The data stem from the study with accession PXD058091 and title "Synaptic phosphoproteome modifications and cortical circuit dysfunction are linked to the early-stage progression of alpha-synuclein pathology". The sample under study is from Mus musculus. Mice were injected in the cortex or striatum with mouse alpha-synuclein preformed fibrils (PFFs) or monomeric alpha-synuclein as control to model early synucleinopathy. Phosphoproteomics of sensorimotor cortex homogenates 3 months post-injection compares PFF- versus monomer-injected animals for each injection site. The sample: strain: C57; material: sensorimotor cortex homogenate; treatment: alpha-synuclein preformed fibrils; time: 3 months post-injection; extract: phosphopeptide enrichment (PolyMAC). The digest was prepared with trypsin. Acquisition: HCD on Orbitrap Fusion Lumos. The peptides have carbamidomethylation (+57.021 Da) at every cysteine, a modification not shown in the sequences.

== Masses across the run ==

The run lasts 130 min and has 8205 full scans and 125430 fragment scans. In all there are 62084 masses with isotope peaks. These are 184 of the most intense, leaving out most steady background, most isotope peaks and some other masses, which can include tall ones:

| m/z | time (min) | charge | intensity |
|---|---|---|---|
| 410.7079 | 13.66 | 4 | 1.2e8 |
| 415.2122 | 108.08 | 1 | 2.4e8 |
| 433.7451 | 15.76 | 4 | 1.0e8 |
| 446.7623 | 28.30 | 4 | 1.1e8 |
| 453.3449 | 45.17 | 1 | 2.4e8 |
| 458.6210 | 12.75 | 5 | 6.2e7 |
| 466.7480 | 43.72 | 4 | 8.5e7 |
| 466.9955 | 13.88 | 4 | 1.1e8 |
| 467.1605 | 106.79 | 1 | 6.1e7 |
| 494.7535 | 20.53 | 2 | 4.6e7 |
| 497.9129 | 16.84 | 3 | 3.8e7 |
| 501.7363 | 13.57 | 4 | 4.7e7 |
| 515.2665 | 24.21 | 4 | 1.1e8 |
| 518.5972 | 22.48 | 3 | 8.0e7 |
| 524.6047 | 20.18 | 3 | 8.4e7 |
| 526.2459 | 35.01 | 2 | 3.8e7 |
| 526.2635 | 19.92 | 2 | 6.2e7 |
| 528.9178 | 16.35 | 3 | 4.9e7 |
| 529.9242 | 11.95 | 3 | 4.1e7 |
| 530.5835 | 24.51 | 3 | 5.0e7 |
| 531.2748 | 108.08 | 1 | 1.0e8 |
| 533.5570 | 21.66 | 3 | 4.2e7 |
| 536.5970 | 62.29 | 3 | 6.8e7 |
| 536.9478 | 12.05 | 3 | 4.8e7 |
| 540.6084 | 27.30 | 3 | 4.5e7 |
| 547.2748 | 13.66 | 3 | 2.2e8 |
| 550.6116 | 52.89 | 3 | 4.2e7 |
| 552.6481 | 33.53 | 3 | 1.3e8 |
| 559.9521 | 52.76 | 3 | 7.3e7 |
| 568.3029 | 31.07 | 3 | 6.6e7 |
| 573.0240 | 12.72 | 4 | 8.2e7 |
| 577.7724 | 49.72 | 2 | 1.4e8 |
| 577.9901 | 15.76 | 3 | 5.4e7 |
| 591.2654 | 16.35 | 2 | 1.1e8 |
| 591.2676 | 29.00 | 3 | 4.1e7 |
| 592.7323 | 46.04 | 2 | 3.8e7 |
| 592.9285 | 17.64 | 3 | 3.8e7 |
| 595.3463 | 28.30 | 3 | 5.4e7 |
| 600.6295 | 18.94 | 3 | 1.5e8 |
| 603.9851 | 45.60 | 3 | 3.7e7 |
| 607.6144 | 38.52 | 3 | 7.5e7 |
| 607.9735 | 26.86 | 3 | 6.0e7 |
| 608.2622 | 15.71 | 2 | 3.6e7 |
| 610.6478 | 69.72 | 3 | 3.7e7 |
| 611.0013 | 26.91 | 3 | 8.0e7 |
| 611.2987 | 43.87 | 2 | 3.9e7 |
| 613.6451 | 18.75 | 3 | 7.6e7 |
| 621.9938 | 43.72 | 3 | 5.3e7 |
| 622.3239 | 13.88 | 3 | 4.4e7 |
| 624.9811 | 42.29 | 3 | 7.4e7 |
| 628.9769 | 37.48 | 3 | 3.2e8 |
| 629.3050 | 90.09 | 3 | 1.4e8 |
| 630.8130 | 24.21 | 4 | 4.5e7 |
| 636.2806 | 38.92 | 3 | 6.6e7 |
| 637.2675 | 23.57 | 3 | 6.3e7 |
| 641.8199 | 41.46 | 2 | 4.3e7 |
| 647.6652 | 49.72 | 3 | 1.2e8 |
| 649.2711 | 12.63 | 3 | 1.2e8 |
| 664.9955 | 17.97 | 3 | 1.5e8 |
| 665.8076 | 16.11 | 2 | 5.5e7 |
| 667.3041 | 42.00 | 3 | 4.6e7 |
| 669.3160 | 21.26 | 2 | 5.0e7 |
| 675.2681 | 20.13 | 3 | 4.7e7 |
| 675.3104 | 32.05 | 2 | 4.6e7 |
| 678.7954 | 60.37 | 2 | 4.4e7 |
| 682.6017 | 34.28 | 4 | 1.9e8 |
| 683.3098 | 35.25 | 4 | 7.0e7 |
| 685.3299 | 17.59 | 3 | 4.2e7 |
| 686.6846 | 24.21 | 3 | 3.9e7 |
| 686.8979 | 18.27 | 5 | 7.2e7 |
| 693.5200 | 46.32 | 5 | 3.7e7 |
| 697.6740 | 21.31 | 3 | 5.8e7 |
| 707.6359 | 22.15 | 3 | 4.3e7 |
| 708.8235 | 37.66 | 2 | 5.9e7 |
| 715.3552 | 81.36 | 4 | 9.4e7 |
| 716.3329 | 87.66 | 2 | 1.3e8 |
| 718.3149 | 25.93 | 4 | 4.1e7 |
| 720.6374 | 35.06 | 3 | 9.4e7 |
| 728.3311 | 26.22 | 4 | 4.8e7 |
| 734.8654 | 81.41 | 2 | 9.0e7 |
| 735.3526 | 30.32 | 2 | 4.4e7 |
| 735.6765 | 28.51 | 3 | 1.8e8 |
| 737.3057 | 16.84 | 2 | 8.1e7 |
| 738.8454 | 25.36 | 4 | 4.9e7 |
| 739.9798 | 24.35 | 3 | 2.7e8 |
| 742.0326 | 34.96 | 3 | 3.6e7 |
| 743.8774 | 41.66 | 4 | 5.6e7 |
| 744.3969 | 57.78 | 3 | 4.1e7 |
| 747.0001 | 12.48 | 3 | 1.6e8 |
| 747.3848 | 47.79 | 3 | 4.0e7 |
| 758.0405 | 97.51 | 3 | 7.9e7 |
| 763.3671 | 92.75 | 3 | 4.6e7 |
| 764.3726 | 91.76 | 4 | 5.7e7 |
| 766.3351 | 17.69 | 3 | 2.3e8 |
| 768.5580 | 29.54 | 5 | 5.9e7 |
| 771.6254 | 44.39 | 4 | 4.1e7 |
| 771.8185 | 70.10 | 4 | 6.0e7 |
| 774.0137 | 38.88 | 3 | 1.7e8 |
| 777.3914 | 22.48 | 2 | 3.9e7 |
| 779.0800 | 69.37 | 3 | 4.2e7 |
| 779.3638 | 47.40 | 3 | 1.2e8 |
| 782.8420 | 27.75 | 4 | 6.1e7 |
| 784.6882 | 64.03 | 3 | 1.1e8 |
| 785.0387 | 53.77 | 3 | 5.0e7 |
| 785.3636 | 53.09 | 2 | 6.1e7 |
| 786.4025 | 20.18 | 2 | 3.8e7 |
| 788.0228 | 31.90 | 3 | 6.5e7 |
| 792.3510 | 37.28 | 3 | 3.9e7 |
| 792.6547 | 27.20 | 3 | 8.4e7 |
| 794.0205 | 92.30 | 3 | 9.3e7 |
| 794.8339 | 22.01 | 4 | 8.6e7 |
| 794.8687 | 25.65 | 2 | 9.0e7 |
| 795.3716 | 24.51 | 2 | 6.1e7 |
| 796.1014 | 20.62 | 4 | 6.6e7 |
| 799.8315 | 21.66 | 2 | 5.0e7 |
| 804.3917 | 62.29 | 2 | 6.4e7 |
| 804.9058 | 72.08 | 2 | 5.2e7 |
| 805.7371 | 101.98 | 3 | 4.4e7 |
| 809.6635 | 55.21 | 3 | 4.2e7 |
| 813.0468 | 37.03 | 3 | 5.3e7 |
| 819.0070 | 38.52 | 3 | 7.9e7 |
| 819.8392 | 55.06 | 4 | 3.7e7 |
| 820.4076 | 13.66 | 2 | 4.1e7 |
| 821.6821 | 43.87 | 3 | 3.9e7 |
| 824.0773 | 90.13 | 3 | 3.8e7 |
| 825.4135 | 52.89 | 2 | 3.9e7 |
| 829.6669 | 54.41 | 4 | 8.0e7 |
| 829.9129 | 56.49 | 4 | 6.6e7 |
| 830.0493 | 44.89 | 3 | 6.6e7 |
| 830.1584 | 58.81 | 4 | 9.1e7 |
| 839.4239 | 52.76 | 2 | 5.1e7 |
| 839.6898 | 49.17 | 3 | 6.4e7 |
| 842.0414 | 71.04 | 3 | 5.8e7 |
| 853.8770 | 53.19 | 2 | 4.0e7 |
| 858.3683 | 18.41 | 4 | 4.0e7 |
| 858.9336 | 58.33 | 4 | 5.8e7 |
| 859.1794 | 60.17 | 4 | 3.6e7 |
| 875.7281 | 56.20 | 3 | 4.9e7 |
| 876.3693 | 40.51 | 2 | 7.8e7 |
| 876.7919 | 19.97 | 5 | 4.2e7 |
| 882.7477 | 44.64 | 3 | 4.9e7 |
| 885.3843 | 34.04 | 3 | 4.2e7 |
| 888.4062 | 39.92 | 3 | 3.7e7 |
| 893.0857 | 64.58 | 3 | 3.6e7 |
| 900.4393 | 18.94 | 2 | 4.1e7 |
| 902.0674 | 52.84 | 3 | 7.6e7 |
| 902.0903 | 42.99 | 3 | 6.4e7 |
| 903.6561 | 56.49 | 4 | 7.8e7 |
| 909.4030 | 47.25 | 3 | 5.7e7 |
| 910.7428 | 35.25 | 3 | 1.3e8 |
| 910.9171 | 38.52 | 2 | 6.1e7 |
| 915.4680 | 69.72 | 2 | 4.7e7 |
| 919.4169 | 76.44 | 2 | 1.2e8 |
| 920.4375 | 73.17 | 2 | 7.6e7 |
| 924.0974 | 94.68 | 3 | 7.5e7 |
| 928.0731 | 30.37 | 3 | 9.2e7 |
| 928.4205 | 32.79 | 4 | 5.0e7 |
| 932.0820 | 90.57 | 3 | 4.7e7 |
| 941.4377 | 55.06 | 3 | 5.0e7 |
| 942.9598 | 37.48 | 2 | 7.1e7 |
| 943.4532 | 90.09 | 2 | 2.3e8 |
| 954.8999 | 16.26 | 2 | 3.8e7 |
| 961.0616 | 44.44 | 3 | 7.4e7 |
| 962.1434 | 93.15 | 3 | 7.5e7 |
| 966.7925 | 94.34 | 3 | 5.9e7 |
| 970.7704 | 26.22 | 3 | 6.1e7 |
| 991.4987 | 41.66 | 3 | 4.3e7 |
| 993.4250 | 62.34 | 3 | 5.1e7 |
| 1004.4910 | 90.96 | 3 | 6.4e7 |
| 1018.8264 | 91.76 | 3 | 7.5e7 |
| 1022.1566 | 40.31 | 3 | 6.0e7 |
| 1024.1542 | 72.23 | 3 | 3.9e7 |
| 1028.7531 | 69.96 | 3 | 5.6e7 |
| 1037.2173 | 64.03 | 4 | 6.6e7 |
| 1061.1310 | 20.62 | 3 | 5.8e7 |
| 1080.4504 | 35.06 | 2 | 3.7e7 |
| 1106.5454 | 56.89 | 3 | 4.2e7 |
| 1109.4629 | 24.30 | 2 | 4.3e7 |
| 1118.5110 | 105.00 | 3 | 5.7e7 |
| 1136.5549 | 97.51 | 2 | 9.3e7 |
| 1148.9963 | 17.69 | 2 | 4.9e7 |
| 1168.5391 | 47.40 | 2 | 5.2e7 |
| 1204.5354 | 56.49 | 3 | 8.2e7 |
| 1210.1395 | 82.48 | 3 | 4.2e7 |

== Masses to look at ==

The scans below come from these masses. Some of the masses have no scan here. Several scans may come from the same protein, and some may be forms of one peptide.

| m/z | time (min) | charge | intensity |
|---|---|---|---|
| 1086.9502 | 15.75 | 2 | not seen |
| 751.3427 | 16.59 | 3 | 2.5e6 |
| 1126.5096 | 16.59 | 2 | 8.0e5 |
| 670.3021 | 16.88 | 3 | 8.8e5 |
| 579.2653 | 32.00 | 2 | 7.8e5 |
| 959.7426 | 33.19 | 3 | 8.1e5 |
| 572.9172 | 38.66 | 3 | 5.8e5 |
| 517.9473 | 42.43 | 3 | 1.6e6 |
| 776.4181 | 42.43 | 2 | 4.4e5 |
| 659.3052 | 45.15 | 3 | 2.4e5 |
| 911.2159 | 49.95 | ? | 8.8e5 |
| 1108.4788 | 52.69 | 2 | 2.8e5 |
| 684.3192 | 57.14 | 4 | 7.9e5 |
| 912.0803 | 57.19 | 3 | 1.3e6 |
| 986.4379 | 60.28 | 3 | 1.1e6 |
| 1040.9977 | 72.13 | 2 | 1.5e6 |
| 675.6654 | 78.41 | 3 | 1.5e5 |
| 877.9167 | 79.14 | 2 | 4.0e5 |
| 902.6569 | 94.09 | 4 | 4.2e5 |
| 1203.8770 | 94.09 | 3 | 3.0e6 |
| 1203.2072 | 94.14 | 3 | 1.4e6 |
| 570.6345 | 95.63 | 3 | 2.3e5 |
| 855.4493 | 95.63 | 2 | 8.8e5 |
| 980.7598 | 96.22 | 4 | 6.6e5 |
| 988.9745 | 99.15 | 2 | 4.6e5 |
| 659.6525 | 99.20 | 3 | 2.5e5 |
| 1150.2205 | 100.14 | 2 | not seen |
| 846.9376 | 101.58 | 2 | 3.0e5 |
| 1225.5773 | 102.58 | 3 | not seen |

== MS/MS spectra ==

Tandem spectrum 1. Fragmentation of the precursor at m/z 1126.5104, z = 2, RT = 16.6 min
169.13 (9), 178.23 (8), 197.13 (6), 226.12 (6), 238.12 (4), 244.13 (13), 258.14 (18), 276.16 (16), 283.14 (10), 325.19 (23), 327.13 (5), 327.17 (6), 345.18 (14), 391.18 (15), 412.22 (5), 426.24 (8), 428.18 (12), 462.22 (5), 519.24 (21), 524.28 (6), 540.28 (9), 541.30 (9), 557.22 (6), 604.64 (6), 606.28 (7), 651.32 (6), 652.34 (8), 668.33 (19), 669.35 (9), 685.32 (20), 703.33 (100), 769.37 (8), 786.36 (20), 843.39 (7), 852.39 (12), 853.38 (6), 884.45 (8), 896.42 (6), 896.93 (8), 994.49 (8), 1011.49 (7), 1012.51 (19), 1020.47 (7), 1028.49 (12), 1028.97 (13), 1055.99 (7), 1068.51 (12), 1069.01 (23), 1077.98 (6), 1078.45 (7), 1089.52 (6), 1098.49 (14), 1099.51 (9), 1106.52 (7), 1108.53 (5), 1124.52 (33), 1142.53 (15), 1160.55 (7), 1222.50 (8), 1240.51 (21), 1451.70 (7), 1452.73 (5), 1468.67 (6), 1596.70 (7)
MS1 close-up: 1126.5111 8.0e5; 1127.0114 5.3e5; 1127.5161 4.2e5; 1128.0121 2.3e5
Peak annotations: 169.13 [internal-PV-CO], 197.13 [internal-PV], 226.12 [b2-H2O], 244.13 [b2], 258.14 [y2-H2O], 276.16 [y2], 325.19 [internal-PVQ], 327.17 [b3-H2O], 345.18 [b3], 391.18 [y3], 412.22 [internal-PVQS], 426.24 [internal-TPVQ], 428.18 [internal-PSGAD], 462.22 [y4], 519.24 [y5], 524.28 [b5-NH3], 540.28 [internal-PVQSQ], 541.30 [b5], 557.22 [internal-PSGADE], 606.28 [y6], 652.34 [b6-NH3], 668.33 [internal-PVQSQQ], 669.35 [b6], 685.32 [y7-H2O], 703.33 [y7], 786.36 [y8-H3PO4], 884.45 [b8], 994.49 [b9-H2O], 1012.51 [b9], 1142.53 [y12-H3PO4], 1222.50 [y12-H2O], 1240.51 [y12], 1451.70 [b14-H3PO4]
Candidate: DKTPVQSQQPSATT(+79.97)PSGADEK, probability 0.95
Protein: 26S proteasome non-ATPase regulatory subunit 2 (Psmd2, Q8VDM4)

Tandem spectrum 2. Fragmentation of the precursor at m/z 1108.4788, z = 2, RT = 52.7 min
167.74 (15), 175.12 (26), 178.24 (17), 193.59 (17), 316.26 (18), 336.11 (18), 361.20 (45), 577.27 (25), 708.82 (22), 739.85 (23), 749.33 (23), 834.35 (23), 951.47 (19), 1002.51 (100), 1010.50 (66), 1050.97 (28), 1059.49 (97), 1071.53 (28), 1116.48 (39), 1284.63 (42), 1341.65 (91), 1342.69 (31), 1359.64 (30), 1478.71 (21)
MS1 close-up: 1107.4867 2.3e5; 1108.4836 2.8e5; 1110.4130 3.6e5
Peak annotations: 175.12 [y1], 361.20 [y2], 577.27 [y4], 739.85 [y14-H3PO4++], 834.35 [b8], 1002.51 [y8], 1059.49 [parent-H3PO4++], 1071.53 [y9-H3PO4], 1116.48 [b12-H3PO4], 1284.63 [y12-H3PO4], 1341.65 [y13-H3PO4], 1478.71 [y14-H3PO4]
Candidate: SSYSSQHGGGVS(+79.97)PQSLSEWR, probability 0.90
Protein: Membrane-associated phosphatidylinositol transfer protein 1 (Pitpnm1, O35954)

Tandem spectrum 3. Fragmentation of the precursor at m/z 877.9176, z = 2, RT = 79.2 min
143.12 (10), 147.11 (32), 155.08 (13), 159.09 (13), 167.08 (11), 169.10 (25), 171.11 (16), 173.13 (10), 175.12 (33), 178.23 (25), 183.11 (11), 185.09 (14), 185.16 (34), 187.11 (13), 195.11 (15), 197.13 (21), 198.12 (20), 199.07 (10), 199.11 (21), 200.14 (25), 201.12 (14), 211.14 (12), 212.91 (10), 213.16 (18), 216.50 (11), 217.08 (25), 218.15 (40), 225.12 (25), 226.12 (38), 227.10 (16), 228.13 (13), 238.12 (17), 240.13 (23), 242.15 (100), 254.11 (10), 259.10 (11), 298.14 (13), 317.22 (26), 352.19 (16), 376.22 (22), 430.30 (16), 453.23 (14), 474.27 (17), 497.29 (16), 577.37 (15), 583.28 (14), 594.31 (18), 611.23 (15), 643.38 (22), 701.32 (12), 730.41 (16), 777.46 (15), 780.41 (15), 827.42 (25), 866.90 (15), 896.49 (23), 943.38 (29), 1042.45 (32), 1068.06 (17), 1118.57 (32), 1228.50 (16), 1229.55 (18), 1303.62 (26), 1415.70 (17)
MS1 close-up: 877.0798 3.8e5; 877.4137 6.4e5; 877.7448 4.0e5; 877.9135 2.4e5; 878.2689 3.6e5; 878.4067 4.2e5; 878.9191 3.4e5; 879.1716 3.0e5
Peak annotations: 147.11 [y1], 200.14 [y2-H2O], 201.12 [y2-NH3], 218.15 [y2], 225.12 [b2-NH3], 242.15 [b2], 317.22 [y3], 430.30 [y4], 577.37 [y5], 1118.57 [y10], 1415.70 [y13-H3PO4]
Candidate: LQLDS(+79.97)PEDAEFIVAK, probability 0.99
Protein: 26S proteasome non-ATPase regulatory subunit 3 (Psmd3, P14685)

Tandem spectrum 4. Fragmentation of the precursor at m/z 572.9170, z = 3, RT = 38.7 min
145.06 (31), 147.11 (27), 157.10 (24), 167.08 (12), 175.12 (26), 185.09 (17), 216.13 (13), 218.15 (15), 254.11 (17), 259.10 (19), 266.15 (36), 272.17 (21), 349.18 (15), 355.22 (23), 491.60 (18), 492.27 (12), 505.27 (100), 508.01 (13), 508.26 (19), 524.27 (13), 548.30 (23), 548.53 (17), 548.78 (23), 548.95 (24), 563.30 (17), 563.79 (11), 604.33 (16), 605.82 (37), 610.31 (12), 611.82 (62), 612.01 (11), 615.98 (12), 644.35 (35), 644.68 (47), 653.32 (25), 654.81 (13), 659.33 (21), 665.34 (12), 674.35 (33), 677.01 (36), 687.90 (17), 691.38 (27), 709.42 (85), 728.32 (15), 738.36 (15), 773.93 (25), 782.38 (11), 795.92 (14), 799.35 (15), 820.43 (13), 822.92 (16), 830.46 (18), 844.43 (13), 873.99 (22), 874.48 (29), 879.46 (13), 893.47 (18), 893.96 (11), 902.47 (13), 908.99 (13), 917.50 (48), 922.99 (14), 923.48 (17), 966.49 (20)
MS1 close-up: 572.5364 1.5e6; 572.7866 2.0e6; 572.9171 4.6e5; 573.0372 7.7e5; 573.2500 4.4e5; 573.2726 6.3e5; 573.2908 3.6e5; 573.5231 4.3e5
Peak annotations: 175.12 [y1], 349.18 [y3], 505.27 [y5], 604.33 [y6], 674.35 [y7-NH3], 691.38 [y7], 728.32 [b7-H3PO4], 799.35 [b8-H3PO4], 820.43 [y8]
Candidate: T(+79.97)LSGEEEAESVGVSSR, probability 0.60; or TLS(+79.97)GEEEAESVGVSSR, probability 0.30
Protein: BLOC-1-related complex subunit 6 (Borcs6, Q9D6W8)

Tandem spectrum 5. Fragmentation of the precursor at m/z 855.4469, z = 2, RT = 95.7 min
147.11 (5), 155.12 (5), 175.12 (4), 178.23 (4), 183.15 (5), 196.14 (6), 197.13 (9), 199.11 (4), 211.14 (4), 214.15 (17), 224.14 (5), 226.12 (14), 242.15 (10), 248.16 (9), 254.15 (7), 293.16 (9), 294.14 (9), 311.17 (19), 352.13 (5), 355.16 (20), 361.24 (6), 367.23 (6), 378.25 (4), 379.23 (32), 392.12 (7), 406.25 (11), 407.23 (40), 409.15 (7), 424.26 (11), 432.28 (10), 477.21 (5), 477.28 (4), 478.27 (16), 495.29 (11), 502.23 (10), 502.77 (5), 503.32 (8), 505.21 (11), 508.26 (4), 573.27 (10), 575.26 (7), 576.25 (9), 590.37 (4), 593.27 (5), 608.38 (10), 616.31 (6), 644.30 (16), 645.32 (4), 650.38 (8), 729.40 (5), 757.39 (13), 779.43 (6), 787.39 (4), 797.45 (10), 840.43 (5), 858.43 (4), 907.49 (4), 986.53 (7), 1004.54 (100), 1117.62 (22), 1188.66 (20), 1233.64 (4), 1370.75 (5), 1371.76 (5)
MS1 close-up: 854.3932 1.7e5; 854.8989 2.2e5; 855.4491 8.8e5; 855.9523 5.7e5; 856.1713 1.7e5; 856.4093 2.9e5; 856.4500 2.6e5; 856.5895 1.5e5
Peak annotations: 147.11 [y1], 183.15 [internal-LP-CO], 211.14 [internal-LP], 214.15 [a2], 224.14 [b2-H2O], 226.12 [internal-PQ], 242.15 [b2], 248.16 [y2], 311.17 [b3-H3PO4], 352.13 [internal-S(+79.97)IA], 355.16 [internal-PQE], 361.24 [y3], 392.12 [b3-NH3], 409.15 [b3], 424.26 [b4-H3PO4], 432.28 [y4], 495.29 [b5-H3PO4], 502.23 [internal-PQEF], 502.77 [y9++], 503.32 [y5], 505.21 [b4-NH3], 573.27 [internal-PQEFA], 575.26 [b5-H2O], 576.25 [b5-NH3], 593.27 [b5], 608.38 [b6-H3PO4], 644.30 [internal-PQEFAA], 650.38 [y6], 779.43 [y7], 907.49 [y8], 986.53 [y9-H2O], 1004.54 [y9], 1117.62 [y10], 1188.66 [y11], 1370.75 [y13-H3PO4], 1371.76 [y13-H3PO4 iso1]
Candidate: QLS(+79.97)IALPQEFAALTK, probability 0.99
Protein: Liprin-alpha-3 (Ppfia3, P60469)

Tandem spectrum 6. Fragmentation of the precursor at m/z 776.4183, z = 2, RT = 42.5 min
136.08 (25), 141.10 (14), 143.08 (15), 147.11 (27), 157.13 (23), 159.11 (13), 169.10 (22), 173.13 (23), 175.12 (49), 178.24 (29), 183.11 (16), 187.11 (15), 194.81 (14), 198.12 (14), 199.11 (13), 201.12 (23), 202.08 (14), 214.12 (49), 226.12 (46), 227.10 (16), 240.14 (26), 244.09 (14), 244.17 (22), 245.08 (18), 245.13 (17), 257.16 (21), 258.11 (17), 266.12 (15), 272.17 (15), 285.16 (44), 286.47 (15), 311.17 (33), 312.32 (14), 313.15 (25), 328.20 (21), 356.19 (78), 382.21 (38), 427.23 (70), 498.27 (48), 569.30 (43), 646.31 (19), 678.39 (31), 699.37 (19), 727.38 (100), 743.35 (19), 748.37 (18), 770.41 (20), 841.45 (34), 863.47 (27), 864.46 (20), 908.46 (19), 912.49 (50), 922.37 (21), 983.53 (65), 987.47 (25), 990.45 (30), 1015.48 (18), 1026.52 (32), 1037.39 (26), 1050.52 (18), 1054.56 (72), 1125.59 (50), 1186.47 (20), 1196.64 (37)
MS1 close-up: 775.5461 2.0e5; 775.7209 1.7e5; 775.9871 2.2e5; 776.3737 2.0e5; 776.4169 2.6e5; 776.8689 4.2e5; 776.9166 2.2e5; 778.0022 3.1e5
Peak annotations: 141.10 [internal-AP-CO], 143.08 [b2], 169.10 [internal-AP], 175.12 [y1], 214.12 [b3], 240.14 [internal-APA], 245.13 [y2-NH3], 257.16 [a4], 285.16 [b4], 311.17 [internal-APAA], 328.20 [a5], 356.19 [b5], 427.23 [b6], 498.27 [b7], 569.30 [b8], 727.38 [b10], 912.49 [y9], 983.53 [y10], 1054.56 [y11], 1125.59 [y12], 1196.64 [y13]
Candidate: AAAAAAAAASAPAAPRSR, probability 0.99
Protein: E3 ubiquitin-protein ligase ZNRF2 (Znrf2, Q71FD5)

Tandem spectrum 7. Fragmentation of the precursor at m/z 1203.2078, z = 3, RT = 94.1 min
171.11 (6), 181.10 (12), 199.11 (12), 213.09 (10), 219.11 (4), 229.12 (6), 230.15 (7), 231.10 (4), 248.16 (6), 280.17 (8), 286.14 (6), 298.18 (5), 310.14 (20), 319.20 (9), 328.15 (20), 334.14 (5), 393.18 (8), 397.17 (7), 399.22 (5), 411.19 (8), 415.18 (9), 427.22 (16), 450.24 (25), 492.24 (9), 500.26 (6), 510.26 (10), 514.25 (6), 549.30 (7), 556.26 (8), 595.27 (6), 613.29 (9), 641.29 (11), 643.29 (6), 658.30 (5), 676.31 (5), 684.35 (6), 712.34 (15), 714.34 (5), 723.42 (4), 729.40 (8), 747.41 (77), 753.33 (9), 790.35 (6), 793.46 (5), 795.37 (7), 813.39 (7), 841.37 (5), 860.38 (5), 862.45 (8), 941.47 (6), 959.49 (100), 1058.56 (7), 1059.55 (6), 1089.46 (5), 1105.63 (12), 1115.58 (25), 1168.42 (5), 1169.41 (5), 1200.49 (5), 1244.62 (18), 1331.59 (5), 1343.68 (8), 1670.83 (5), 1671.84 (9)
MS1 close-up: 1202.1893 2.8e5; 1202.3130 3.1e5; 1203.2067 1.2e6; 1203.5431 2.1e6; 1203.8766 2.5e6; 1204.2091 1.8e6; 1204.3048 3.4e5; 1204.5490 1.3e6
Peak annotations: 171.11 [internal-PT-CO], 181.10 [internal-PT-H2O], 199.11 [internal-PT], 213.09 [internal-PD], 219.11 [internal-AF], 229.12 [internal-ID], 230.15 [y2-H2O], 231.10 [internal-TE], 248.16 [y2], 280.17 [internal-PTV-H2O], 286.14 [internal-SPT], 298.18 [internal-PTV], 310.14 [internal-PDP], 319.20 [y3], 328.15 [internal-PTE], 334.14 [a3], 411.19 [internal-PDPT], 415.18 [internal-SPTE], 427.22 [internal-PTEV], 450.24 [y4], 500.26 [internal-PTVMA], 510.26 [internal-PDPTV], 549.30 [y5], 556.26 [internal-PTEVE], 613.29 [internal-PTEVEG], 641.29 [internal-PDPTVM], 658.30 [b5-H2O], 676.31 [b5], 729.40 [y7-H2O], 747.41 [y7], 790.35 [b6], 841.37 [b14-H3PO4++], 941.47 [y9-H2O], 959.49 [y9], 1058.56 [y10], 1115.58 [y11], 1168.42 [b9-H2O], 1169.41 [b9-H2O iso1], 1244.62 [y12], 1343.68 [y13], 1670.83 [y16], 1671.84 [y16 iso1]
Candidate: EMTKWNS(+79.97)NDFIDAFASPTEVEGVPDPTVMATK, probability 0.85
Protein: Membrane-associated phosphatidylinositol transfer protein 1 (Pitpnm1, O35954)

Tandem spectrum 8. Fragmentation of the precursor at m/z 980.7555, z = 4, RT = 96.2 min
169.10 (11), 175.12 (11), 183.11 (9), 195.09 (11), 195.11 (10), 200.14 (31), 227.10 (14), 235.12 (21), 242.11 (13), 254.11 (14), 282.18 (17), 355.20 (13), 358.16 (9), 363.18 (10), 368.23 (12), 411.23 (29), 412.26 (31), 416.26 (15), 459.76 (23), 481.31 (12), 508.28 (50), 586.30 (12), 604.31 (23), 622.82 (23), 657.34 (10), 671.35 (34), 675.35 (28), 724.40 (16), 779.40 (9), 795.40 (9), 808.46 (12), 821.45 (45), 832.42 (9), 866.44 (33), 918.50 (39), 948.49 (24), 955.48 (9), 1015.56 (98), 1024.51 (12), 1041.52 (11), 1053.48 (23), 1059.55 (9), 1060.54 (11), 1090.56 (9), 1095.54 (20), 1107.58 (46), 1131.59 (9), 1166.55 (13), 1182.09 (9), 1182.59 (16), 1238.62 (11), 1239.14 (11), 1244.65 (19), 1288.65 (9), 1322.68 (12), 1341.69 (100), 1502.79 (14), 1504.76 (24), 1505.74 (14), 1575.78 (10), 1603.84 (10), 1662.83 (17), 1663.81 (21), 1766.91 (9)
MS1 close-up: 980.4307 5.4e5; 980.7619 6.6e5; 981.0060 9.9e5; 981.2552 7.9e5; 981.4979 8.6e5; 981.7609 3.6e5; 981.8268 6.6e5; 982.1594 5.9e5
Peak annotations: 200.14 [y2-H2O], 242.11 [b3-H3PO4], 282.18 [internal-LPA], 355.20 [b4-H3PO4], 411.23 [y8++], 412.26 [y4], 459.76 [y9++], 508.28 [y10++], 604.31 [internal-PPPPSQ], 724.40 [y7], 821.45 [y8], 918.50 [y9], 1015.56 [y10], 1244.65 [y27-NH3++]
Candidate: TAS(+79.97)LPAIPNPFPELTGAAPGSPPSVAPSSLPPPPSQPPAK, probability 0.30; or T(+79.97)ASLPAIPNPFPELTGAAPGSPPSVAPSSLPPPPSQPPAK, probability 0.15; or TASLPAIPNPFPELTGAAPGS(+79.97)PPSVAPSSLPPPPSQPPAK, probability 0.10
Protein: Growth factor receptor-bound protein 10 (Grb10, Q60760), if the peptide is right

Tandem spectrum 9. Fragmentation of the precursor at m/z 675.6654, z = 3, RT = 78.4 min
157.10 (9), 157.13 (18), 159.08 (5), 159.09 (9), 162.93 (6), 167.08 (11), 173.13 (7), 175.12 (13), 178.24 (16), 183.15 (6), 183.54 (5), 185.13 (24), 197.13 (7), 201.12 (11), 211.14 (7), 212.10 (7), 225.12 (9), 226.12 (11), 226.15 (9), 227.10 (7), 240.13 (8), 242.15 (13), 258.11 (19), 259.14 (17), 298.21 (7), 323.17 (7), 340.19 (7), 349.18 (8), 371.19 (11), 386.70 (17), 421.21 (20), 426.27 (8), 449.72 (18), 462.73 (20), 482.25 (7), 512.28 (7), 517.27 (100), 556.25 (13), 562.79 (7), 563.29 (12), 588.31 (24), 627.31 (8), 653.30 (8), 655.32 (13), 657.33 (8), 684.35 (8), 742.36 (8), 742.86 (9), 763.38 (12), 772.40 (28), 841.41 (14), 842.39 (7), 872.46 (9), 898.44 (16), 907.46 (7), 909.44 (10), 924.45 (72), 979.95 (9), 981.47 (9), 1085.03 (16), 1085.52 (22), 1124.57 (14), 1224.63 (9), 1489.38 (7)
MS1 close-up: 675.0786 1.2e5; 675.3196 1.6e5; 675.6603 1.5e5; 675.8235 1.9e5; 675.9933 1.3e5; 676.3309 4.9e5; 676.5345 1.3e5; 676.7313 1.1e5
Peak annotations: 157.13 [a2], 175.12 [y1], 185.13 [b2], 240.13 [internal-APA], 259.14 [y5++], 298.21 [b3], 349.18 [y3], 371.19 [internal-IQE], 386.70 [y8++], 421.21 [y9-H3PO4++], 426.27 [b4], 517.27 [y5], 588.31 [y6], 657.33 [y7-H2O], 772.40 [y8], 841.41 [y9-H3PO4], 872.46 [b8], 907.46 [y18-H3PO4++]
Candidate: LAIQEMVSLTS(+79.97)PSAPASSR, probability 0.98
Protein: Liprin-alpha-3 (Ppfia3, P60469)

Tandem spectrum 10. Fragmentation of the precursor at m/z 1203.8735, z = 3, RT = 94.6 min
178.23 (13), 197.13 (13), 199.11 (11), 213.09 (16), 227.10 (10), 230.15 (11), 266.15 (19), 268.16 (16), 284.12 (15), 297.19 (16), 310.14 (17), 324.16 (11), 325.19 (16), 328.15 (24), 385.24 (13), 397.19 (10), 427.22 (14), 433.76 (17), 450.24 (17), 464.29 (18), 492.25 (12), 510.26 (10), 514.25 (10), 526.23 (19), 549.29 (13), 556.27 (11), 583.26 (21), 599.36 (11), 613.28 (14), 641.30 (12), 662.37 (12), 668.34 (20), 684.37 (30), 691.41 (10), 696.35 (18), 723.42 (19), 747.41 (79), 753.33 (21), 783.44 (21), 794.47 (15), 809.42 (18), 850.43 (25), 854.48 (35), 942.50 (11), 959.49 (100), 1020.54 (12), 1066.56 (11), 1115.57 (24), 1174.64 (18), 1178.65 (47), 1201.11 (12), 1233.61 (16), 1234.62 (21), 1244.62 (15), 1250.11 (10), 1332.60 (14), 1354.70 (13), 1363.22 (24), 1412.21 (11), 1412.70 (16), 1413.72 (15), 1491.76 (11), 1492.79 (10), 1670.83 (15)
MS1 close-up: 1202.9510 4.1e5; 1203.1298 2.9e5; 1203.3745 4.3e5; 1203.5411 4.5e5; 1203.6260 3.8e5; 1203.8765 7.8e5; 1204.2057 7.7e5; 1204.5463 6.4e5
Peak annotations: 230.15 [y2-H2O], 266.15 [y5-H2O++], 310.14 [internal-PDP], 328.15 [internal-PTE], 450.24 [y4], 510.26 [internal-PDPTV], 549.29 [y11-H2O++], 613.28 [internal-PTEVEG], 641.30 [internal-PDPTVM], 747.41 [y7], 959.49 [y9], 1115.57 [y11], 1244.62 [y12], 1670.83 [y16]
Candidate: EMT(+79.97)KWNSNDFIDAFASPTEVEGVPDPTVMATK at M+2, probability 0.25; or EMTKWNS(+79.97)NDFIDAFASPTEVEGVPDPTVMATK at M+2, probability 0.20; or EMTKWNSNDFIDAFAS(+79.97)PTEVEGVPDPTVMATK at M+2, probability 0.10
Protein: Membrane-associated phosphatidylinositol transfer protein 1 (Pitpnm1, O35954), if the peptide is right

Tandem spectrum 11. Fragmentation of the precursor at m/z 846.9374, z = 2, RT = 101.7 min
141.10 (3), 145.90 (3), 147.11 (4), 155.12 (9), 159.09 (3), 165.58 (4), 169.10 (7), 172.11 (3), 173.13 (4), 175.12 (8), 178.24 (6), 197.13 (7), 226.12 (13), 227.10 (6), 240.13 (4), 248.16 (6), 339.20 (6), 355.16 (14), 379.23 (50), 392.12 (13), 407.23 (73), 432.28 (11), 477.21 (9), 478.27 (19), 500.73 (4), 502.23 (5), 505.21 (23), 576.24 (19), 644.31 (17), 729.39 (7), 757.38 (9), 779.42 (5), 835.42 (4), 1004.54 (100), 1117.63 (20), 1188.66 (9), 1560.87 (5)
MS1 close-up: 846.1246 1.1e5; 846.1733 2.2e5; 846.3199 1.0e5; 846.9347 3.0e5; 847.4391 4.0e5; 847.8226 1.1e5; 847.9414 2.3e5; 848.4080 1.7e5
Compared with scan 5, this peptide measures about 17.02 Da lighter. Recurring here: scan 5's y1, y2, y4, y9, y10 and y11. Moved by the same mass: that scan's b3 to 392.12, b5 to 576.24.
Peak annotations: 147.11 [y1], 197.13 [a2], 226.12 [internal-PQ], 248.16 [y2], 339.20 [internal-LPQ], 355.16 [internal-PQE], 392.12 [b3], 407.23 [b4-H3PO4], 432.28 [y4], 477.21 [a4], 478.27 [b5-H3PO4], 502.23 [internal-PQEF], 505.21 [b4], 576.24 [b5], 644.31 [internal-PQEFAA], 1004.54 [y9], 1117.63 [y10], 1188.66 [y11]
Candidate: (-17.03)-QLS(+79.97)IALPQEFAALTK, probability 0.99
Protein: Liprin-alpha-3 (Ppfia3, P60469)

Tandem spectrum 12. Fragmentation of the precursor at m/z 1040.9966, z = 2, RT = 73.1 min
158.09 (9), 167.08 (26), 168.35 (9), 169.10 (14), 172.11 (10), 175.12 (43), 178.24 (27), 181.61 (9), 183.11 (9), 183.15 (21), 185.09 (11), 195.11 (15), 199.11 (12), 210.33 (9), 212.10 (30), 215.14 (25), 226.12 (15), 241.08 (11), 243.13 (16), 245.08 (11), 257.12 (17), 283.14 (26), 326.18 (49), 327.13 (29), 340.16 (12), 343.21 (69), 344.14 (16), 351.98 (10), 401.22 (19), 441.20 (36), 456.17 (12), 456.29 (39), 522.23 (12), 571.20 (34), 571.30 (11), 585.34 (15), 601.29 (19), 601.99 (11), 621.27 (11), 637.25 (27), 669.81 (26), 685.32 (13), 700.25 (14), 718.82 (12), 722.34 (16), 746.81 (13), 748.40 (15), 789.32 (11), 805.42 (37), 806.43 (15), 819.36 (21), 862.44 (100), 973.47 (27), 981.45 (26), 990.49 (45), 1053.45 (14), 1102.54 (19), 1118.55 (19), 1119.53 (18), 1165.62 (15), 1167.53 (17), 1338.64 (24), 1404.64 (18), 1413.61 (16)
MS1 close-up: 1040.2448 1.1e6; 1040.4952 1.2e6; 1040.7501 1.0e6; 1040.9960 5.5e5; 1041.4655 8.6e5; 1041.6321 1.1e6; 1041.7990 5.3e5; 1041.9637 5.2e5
Peak annotations: 158.09 [y1-NH3], 175.12 [y1], 183.11 [b2-H3PO4], 257.12 [internal-QGA], 326.18 [y3-NH3], 343.21 [y3], 456.29 [y4], 585.34 [y5], 748.40 [y6], 805.42 [y7], 862.44 [y8], 973.47 [y9-NH3], 990.49 [y9], 1118.55 [y10]
Candidate: LS(+79.97)RGQGAAAAQQGGYEIPAR, probability 0.99
Protein: Kinesin light chain 4 (Klc4, Q9DBS5)

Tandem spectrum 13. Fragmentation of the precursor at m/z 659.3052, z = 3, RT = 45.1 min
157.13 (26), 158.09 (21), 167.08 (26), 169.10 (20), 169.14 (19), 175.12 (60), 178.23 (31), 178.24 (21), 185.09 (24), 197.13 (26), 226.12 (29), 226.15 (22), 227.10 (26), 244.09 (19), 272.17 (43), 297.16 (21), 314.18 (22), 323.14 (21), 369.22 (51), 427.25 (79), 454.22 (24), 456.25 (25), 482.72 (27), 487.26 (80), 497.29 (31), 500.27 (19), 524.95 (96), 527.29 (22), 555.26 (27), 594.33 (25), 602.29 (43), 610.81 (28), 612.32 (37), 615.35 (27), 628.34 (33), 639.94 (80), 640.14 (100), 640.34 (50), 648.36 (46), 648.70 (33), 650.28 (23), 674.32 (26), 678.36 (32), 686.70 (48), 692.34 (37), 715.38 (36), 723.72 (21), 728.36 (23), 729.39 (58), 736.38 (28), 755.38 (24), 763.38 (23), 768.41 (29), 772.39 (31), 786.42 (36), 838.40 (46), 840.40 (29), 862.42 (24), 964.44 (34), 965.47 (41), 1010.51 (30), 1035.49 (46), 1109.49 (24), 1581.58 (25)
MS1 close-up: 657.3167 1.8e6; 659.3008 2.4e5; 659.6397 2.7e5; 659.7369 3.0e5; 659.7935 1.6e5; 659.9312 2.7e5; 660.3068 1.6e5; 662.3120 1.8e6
Peak annotations: 158.09 [y1-NH3], 175.12 [y1], 226.12 [internal-GAP], 244.09 [internal-DGA], 272.17 [y2], 369.22 [y3], 454.22 [y9-H3PO4++], 482.72 [y10-H3PO4++], 497.29 [y5], 602.29 [b6], 674.32 [y14-H3PO4++], 715.38 [b7], 838.40 [y8], 964.44 [y10-H3PO4], 1035.49 [y11-H3PO4]
Candidate: M(+15.99)AQALALQAGS(+79.97)PEDGAPPR, probability 0.99
Protein: Liprin-alpha-3 (Ppfia3, P60469)

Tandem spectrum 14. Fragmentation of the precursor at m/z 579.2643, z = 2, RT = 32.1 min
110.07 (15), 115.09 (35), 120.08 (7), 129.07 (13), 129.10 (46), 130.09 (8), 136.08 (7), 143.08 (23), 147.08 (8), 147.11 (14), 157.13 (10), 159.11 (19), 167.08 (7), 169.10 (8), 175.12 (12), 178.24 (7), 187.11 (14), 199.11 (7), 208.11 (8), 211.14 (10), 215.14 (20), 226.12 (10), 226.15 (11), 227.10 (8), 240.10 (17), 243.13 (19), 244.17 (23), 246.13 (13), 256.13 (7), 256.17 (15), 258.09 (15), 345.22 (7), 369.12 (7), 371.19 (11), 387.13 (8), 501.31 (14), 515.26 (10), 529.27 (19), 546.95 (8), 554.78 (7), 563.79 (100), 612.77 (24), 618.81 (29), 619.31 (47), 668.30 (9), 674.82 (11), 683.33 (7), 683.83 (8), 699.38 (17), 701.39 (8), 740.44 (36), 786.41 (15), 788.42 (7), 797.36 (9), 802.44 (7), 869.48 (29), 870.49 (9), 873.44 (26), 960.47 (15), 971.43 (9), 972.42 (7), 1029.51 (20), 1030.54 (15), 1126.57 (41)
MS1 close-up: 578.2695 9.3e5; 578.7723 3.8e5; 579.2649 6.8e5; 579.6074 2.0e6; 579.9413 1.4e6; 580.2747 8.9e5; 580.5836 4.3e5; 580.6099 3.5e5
Peak annotations: 159.11 [a2], 169.10 [b2-H2O], 175.12 [y1], 187.11 [b2], 256.13 [b3-H2O], 345.22 [y3], 529.27 [y5-H3PO4], 699.38 [y7-H3PO4], 786.41 [y8-H3PO4], 797.36 [y7], 873.44 [y9-H3PO4], 960.47 [y10-H3PO4], 971.43 [y9]
Candidate: VSSSGLDS(+79.97)LGR, probability 0.98
Protein: Liprin-alpha-3 (Ppfia3, P60469)

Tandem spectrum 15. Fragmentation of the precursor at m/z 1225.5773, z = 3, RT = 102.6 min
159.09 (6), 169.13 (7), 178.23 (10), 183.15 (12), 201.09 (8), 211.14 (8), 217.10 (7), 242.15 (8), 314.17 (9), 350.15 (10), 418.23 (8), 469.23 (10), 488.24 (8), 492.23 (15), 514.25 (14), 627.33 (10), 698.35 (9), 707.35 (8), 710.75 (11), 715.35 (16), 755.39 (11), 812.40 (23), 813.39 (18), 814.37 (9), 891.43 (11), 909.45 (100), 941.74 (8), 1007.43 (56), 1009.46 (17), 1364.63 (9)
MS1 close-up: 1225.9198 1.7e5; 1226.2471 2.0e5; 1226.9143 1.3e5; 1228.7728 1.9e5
Peak annotations: 159.09 [imm W], 183.15 [internal-PI-CO], 201.09 [b2], 211.14 [internal-PI], 242.15 [internal-LQ], 314.17 [internal-EAL], 350.15 [internal-YW], 418.23 [y4], 514.25 [b5], 627.33 [b6], 715.35 [y7-H3PO4], 755.39 [b7], 812.40 [y8-H3PO4], 909.45 [y9-H3PO4], 1007.43 [y9]
Candidate: EAEALLQSMGLTTDSPIVFSEYWVPPPMS(+79.97)PSSK, probability 0.85
Protein: Cytoplasmic dynein 1 intermediate chain 2 (Dync1i2, A2BFF9)

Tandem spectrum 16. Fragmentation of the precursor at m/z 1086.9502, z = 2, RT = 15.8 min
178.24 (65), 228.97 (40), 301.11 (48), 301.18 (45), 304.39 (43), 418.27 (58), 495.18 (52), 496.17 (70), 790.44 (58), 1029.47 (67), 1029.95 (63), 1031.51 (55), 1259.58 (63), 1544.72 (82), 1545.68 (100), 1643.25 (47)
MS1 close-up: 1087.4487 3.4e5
Peak annotations: 301.11 [b3], 418.27 [y4], 790.44 [y7], 1031.51 [y10-H3PO4], 1259.58 [y12-H3PO4], 1544.72 [y15-H3PO4]
Candidate: QGDETPSTNNGS(+79.97)DDEKTGLK, probability 0.85
Protein: Rab GTPase-activating protein 1 (Rabgap1, A2AWA9)

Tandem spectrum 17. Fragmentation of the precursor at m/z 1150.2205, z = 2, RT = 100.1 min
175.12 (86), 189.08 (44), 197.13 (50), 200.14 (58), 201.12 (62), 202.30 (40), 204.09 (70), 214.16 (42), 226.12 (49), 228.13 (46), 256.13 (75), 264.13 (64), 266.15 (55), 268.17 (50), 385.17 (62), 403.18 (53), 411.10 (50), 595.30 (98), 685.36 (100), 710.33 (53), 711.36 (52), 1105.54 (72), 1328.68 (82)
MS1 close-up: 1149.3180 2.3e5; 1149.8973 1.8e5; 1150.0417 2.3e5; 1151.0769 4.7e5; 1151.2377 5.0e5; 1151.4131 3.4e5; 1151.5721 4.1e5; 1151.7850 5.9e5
Peak annotations: nothing assigned
Candidate: no reliable match

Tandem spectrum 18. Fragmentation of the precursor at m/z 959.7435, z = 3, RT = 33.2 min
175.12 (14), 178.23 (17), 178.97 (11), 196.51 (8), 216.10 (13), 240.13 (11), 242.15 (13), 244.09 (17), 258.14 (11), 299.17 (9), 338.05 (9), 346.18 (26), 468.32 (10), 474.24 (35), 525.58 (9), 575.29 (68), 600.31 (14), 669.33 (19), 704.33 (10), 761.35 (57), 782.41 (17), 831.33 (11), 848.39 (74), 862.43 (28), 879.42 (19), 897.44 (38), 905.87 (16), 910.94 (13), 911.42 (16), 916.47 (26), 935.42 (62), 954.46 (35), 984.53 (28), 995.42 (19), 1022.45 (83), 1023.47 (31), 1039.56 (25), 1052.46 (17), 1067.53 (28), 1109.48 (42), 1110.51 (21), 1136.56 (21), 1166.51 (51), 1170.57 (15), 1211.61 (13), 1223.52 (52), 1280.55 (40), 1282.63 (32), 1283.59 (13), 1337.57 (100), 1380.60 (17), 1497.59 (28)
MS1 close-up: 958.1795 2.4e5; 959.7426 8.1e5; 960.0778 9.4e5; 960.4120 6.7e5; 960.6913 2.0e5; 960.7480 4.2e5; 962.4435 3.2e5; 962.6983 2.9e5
Peak annotations: 175.12 [y1], 216.10 [internal-SGA], 240.13 [internal-GLS-H2O], 242.15 [b2], 244.09 [internal-QD], 258.14 [internal-GLS], 346.18 [y4], 474.24 [y6], 575.29 [y7], 600.31 [b5], 669.33 [b6-H3PO4], 704.33 [y8], 761.35 [y9], 782.41 [b7-H3PO4], 848.39 [y10], 897.44 [b8-H3PO4], 935.42 [y11], 954.46 [b9-H3PO4], 995.42 [b8], 1022.45 [y12], 1109.48 [y13], 1166.51 [y14], 1211.61 [b12-H3PO4], 1223.52 [y15], 1280.55 [y16], 1282.63 [b13-H3PO4], 1337.57 [y17], 1380.60 [b13], 1497.59 [y18]
Candidate: LQDSRS(+79.97)LDGLSGACGGGGSSSSGETGAGGGR, probability 0.75; or LQDS(+79.97)RSLDGLSGACGGGGSSSSGETGAGGGR, probability 0.25
Protein: BLOC-1-related complex subunit 6 (Borcs6, Q9D6W8)

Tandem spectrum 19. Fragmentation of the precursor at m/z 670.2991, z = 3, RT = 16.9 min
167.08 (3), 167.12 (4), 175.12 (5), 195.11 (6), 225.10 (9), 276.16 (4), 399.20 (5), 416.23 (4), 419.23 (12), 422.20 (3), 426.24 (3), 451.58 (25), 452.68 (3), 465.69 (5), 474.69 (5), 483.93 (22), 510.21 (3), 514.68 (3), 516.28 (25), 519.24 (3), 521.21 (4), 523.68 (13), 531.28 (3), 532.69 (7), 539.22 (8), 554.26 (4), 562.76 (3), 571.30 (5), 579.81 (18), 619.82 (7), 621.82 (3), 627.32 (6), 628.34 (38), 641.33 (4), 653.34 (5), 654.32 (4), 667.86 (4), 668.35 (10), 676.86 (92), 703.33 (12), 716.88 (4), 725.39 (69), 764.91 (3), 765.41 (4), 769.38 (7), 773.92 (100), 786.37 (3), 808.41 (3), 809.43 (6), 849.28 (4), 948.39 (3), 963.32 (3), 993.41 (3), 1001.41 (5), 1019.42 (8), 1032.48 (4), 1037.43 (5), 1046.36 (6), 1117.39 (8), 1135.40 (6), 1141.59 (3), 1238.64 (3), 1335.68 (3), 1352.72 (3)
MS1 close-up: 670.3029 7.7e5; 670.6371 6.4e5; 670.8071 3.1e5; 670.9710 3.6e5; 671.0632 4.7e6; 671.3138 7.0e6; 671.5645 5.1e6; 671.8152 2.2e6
Relative to scan 1, the neutral mass is about 243.13 Da lighter. The peaks in common include that scan's y2, y5 and y7. Shifted by that mass: that scan's b8 to 641.33 (b6 here), b9 to 769.38 (b7 here).
Peak annotations: 276.16 [y2], 426.24 [b4], 519.24 [y5], 641.33 [b6], 703.33 [y7], 769.38 [b7], 786.37 [y8-H3PO4]
Candidate: TPVQSQQPSATT(+79.97)PSGADEK, probability 0.55; or TPVQSQQPSAT(+79.97)TPSGADEK, probability 0.25; or TPVQSQQPS(+79.97)ATTPSGADEK, probability 0.10
Protein: 26S proteasome non-ATPase regulatory subunit 2 (Psmd2, Q8VDM4)

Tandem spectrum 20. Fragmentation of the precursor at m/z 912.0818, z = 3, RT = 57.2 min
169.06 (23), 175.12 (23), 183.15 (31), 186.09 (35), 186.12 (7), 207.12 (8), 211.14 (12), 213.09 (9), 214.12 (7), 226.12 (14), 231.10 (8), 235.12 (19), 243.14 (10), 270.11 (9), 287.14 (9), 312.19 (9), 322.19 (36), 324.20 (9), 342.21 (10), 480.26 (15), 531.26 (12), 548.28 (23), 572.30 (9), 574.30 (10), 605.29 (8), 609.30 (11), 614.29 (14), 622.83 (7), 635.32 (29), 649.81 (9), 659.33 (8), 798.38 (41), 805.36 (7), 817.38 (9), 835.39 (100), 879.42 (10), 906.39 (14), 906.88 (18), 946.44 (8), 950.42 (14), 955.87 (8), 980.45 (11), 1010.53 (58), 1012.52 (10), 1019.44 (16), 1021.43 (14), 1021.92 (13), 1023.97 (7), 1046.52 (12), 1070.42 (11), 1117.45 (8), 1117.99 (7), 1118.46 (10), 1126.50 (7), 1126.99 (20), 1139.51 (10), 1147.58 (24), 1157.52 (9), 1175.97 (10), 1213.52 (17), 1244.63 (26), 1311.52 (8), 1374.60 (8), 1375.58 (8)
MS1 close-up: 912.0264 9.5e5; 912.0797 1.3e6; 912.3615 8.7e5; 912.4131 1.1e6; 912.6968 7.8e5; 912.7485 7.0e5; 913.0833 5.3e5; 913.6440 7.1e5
Peak annotations: 175.12 [y1], 226.12 [y3++], 243.14 [b2], 322.19 [y2], 324.20 [b3-H2O], 342.21 [b3], 531.26 [y4-NH3], 548.28 [y4], 572.30 [b5], 574.30 [y9++], 622.83 [y10++], 635.32 [y5], 659.33 [b6], 798.38 [y6], 879.42 [parent-H3PO4+++], 906.39 [parent-NH3+++], 946.44 [y17-NH3++], 1010.53 [y8], 1147.58 [y9], 1244.63 [y10]
Candidate: KNVTESS(+79.97)SFSGGDNPHVLYSPEFR, probability 0.35; or KNVTESSSFS(+79.97)GGDNPHVLYSPEFR, probability 0.30; or KNVTESSS(+79.97)FSGGDNPHVLYSPEFR, probability 0.25; or KNVTES(+79.97)SSFSGGDNPHVLYSPEFR, probability 0.05
Protein: Myelin-associated glycoprotein (Mag, P20917)

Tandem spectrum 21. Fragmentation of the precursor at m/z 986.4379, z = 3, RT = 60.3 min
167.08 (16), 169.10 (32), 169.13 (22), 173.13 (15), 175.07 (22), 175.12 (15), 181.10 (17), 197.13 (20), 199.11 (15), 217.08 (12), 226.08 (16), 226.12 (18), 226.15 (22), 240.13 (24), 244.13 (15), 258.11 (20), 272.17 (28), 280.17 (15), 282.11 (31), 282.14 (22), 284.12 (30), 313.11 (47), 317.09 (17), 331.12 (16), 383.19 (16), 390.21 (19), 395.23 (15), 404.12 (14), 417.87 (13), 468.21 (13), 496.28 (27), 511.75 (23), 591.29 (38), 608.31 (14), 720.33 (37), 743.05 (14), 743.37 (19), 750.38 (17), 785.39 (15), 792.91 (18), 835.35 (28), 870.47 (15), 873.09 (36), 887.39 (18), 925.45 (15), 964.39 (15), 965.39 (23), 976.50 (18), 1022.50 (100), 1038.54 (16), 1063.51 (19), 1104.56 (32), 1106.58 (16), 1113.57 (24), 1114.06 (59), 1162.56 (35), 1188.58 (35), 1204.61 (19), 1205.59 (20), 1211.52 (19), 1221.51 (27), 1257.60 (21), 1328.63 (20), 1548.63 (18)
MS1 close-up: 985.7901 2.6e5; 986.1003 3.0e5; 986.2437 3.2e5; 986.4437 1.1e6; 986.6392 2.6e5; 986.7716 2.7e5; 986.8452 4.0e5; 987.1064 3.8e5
Peak annotations: 175.07 [b2], 175.12 [y1], 272.17 [y2], 282.14 [internal-PPS], 317.09 [b3-H2O], 395.23 [internal-SLPP], 404.12 [b4-H2O], 496.28 [internal-PPSLT], 511.75 [y10++], 925.45 [y9], 1022.50 [y10], 1162.56 [y23-H3PO4++], 1188.58 [y12-H3PO4]
Candidate: SSCSLPPSLTTSTLAS(+79.97)PS(+79.97)PPSSGHSTPR at M+1, probability 0.45
Protein: Liprin-alpha-3 (Ppfia3, P60469), if the peptide is right

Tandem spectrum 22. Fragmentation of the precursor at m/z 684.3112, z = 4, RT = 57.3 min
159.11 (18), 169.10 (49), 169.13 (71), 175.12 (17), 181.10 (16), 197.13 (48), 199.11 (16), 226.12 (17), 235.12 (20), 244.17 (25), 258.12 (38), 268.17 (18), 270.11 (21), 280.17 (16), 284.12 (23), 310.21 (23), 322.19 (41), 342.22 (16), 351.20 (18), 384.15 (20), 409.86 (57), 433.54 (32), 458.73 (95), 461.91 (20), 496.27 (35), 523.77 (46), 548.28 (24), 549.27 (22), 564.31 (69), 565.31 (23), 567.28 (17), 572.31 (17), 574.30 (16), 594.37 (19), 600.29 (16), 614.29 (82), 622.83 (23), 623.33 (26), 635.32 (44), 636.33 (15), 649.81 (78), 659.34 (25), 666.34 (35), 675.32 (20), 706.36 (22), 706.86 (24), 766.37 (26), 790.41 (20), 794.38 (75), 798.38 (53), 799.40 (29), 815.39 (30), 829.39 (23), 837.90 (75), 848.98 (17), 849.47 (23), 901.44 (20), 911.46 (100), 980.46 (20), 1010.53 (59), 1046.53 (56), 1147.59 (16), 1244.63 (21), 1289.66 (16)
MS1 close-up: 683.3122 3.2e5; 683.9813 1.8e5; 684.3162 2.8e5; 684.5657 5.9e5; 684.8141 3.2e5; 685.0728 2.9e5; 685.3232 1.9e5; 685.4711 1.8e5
Peak annotations: 175.12 [y1], 226.12 [y3++], 322.19 [y2], 342.22 [b3], 384.15 [internal-GDNP], 548.28 [y4], 572.31 [b5], 574.30 [y9++], 622.83 [y10++], 623.33 [y10++ iso1], 635.32 [y5], 659.34 [b6], 794.38 [y14++], 798.38 [y6], 815.39 [b8-H3PO4], 829.39 [y15-NH3++], 837.90 [y15++], 911.46 [y7], 1010.53 [y8], 1147.59 [y9], 1244.63 [y10]
Candidate: KNVTESS(+79.97)SFSGGDNPHVLYSPEFR, probability 0.60; or KNVTESSS(+79.97)FSGGDNPHVLYSPEFR, probability 0.30; or KNVTES(+79.97)SSFSGGDNPHVLYSPEFR, probability 0.05
Protein: Myelin-associated glycoprotein (Mag, P20917)

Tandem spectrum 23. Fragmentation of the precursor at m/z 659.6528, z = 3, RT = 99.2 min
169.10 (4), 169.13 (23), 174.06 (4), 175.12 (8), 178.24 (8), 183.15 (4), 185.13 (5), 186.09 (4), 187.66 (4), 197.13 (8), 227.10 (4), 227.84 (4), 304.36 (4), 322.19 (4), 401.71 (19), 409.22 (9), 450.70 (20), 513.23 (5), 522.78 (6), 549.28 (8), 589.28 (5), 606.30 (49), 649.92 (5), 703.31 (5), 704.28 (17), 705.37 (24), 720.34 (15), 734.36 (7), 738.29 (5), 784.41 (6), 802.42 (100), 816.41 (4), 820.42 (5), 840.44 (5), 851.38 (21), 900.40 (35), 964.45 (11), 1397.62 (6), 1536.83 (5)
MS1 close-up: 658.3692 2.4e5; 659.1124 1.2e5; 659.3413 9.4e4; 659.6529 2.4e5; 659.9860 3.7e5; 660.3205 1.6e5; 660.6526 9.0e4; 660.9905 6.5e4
Peak annotations: 169.13 [internal-PV-CO], 175.12 [y1], 185.13 [b2], 197.13 [internal-PV], 322.19 [y2], 401.71 [y8-H3PO4++], 409.22 [y3], 450.70 [y8++], 549.28 [y5-H3PO4], 606.30 [y6-H3PO4], 703.31 [b6-NH3], 704.28 [y6], 705.37 [y7-H3PO4], 720.34 [b6], 802.42 [y8-H3PO4], 851.38 [b7], 900.40 [y8], 964.45 [b8]
Candidate: LAMQEFMILPVGAS(+79.97)SFR, probability 0.90; or LAMQEFMILPVGASS(+79.97)FR, probability 0.10
Protein: Alpha-enolase (Eno1, P17182)

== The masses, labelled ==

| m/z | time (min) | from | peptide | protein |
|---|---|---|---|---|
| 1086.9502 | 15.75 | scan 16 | QGDETPSTNNGS(+79.97)DDEKTGLK | Rabgap1 |
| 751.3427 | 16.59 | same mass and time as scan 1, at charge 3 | DKTPVQSQQPSATT(+79.97)PSGADEK | Psmd2 |
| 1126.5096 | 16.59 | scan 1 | DKTPVQSQQPSATT(+79.97)PSGADEK | Psmd2 |
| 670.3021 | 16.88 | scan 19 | TPVQSQQPSATT(+79.97)PSGADEK (site uncertain) | Psmd2 |
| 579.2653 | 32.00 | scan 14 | VSSSGLDS(+79.97)LGR | Ppfia3 |
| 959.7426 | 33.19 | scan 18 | LQDSRS(+79.97)LDGLSGACGGGGSSSSGETGAGGGR (site uncertain) | Borcs6 |
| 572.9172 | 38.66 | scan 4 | T(+79.97)LSGEEEAESVGVSSR (site uncertain) | Borcs6 |
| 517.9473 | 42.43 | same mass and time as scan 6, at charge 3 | AAAAAAAAASAPAAPRSR | Znrf2 |
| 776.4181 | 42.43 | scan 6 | AAAAAAAAASAPAAPRSR | Znrf2 |
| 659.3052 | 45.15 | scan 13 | M(+15.99)AQALALQAGS(+79.97)PEDGAPPR | Ppfia3 |
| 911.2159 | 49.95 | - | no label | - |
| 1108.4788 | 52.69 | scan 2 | SSYSSQHGGGVS(+79.97)PQSLSEWR | Pitpnm1 |
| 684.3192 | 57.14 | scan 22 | KNVTESS(+79.97)SFSGGDNPHVLYSPEFR (site uncertain) | Mag |
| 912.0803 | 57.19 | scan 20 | KNVTESS(+79.97)SFSGGDNPHVLYSPEFR (site uncertain) | Mag |
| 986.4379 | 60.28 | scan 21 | SSCSLPPSLTTSTLAS(+79.97)PS(+79.97)PPSSGHSTPR at M+1 (only a guess) | Ppfia3, if the peptide is right |
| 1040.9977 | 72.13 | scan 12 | LS(+79.97)RGQGAAAAQQGGYEIPAR | Klc4 |
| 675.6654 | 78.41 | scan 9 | LAIQEMVSLTS(+79.97)PSAPASSR | Ppfia3 |
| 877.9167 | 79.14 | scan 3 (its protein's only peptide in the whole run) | LQLDS(+79.97)PEDAEFIVAK | Psmd3 (rests on one peptide) |
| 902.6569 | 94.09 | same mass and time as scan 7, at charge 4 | EMTKWNS(+79.97)NDFIDAFASPTEVEGVPDPTVMATK | Pitpnm1 |
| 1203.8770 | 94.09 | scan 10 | EMT(+79.97)KWNSNDFIDAFASPTEVEGVPDPTVMATK at M+2 (only a guess) | Pitpnm1, if the peptide is right |
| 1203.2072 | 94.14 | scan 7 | EMTKWNS(+79.97)NDFIDAFASPTEVEGVPDPTVMATK | Pitpnm1 |
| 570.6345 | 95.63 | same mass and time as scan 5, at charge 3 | QLS(+79.97)IALPQEFAALTK | Ppfia3 |
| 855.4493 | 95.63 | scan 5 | QLS(+79.97)IALPQEFAALTK | Ppfia3 |
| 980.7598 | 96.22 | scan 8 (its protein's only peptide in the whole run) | TAS(+79.97)LPAIPNPFPELTGAAPGSPPSVAPSSLPPPPSQPPAK (only a guess) | Grb10, if the peptide is right (rests on one peptide) |
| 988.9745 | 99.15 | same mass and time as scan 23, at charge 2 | LAMQEFMILPVGAS(+79.97)SFR (site uncertain) | Eno1 |
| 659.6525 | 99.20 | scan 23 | LAMQEFMILPVGAS(+79.97)SFR (site uncertain) | Eno1 |
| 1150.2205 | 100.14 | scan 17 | no label | - |
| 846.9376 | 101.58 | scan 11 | (-17.03)-QLS(+79.97)IALPQEFAALTK | Ppfia3 |
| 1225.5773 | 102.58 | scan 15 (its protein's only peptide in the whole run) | EAEALLQSMGLTTDSPIVFSEYWVPPPMS(+79.97)PSSK | Dync1i2 (rests on one peptide) |

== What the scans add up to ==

- Scans 1 and 19: 2 peptides of 26S proteasome non-ATPase regulatory subunit 2 (Psmd2, Q8VDM4). These scans cover residues 7-27 of its 908 residues.
- Scans 2 and 7: 2 peptides of Membrane-associated phosphatidylinositol transfer protein 1 (Pitpnm1, O35954). These scans cover residues 315-334 and 367-398 of its 1243 residues. Scan 10 may belong here too.
- Scans 4 and 18: 2 peptides of BLOC-1-related complex subunit 6 (Borcs6, Q9D6W8). These scans cover residues 41-56 and 168-198 of its 360 residues.
- Scans 5, 9, 11, 13 and 14: 4 peptides of Liprin-alpha-3 (Ppfia3, P60469). These scans cover residues 73-87, 638-648, 727-745 and 896-914 of its 1194 residues. Scan 21 may belong here too.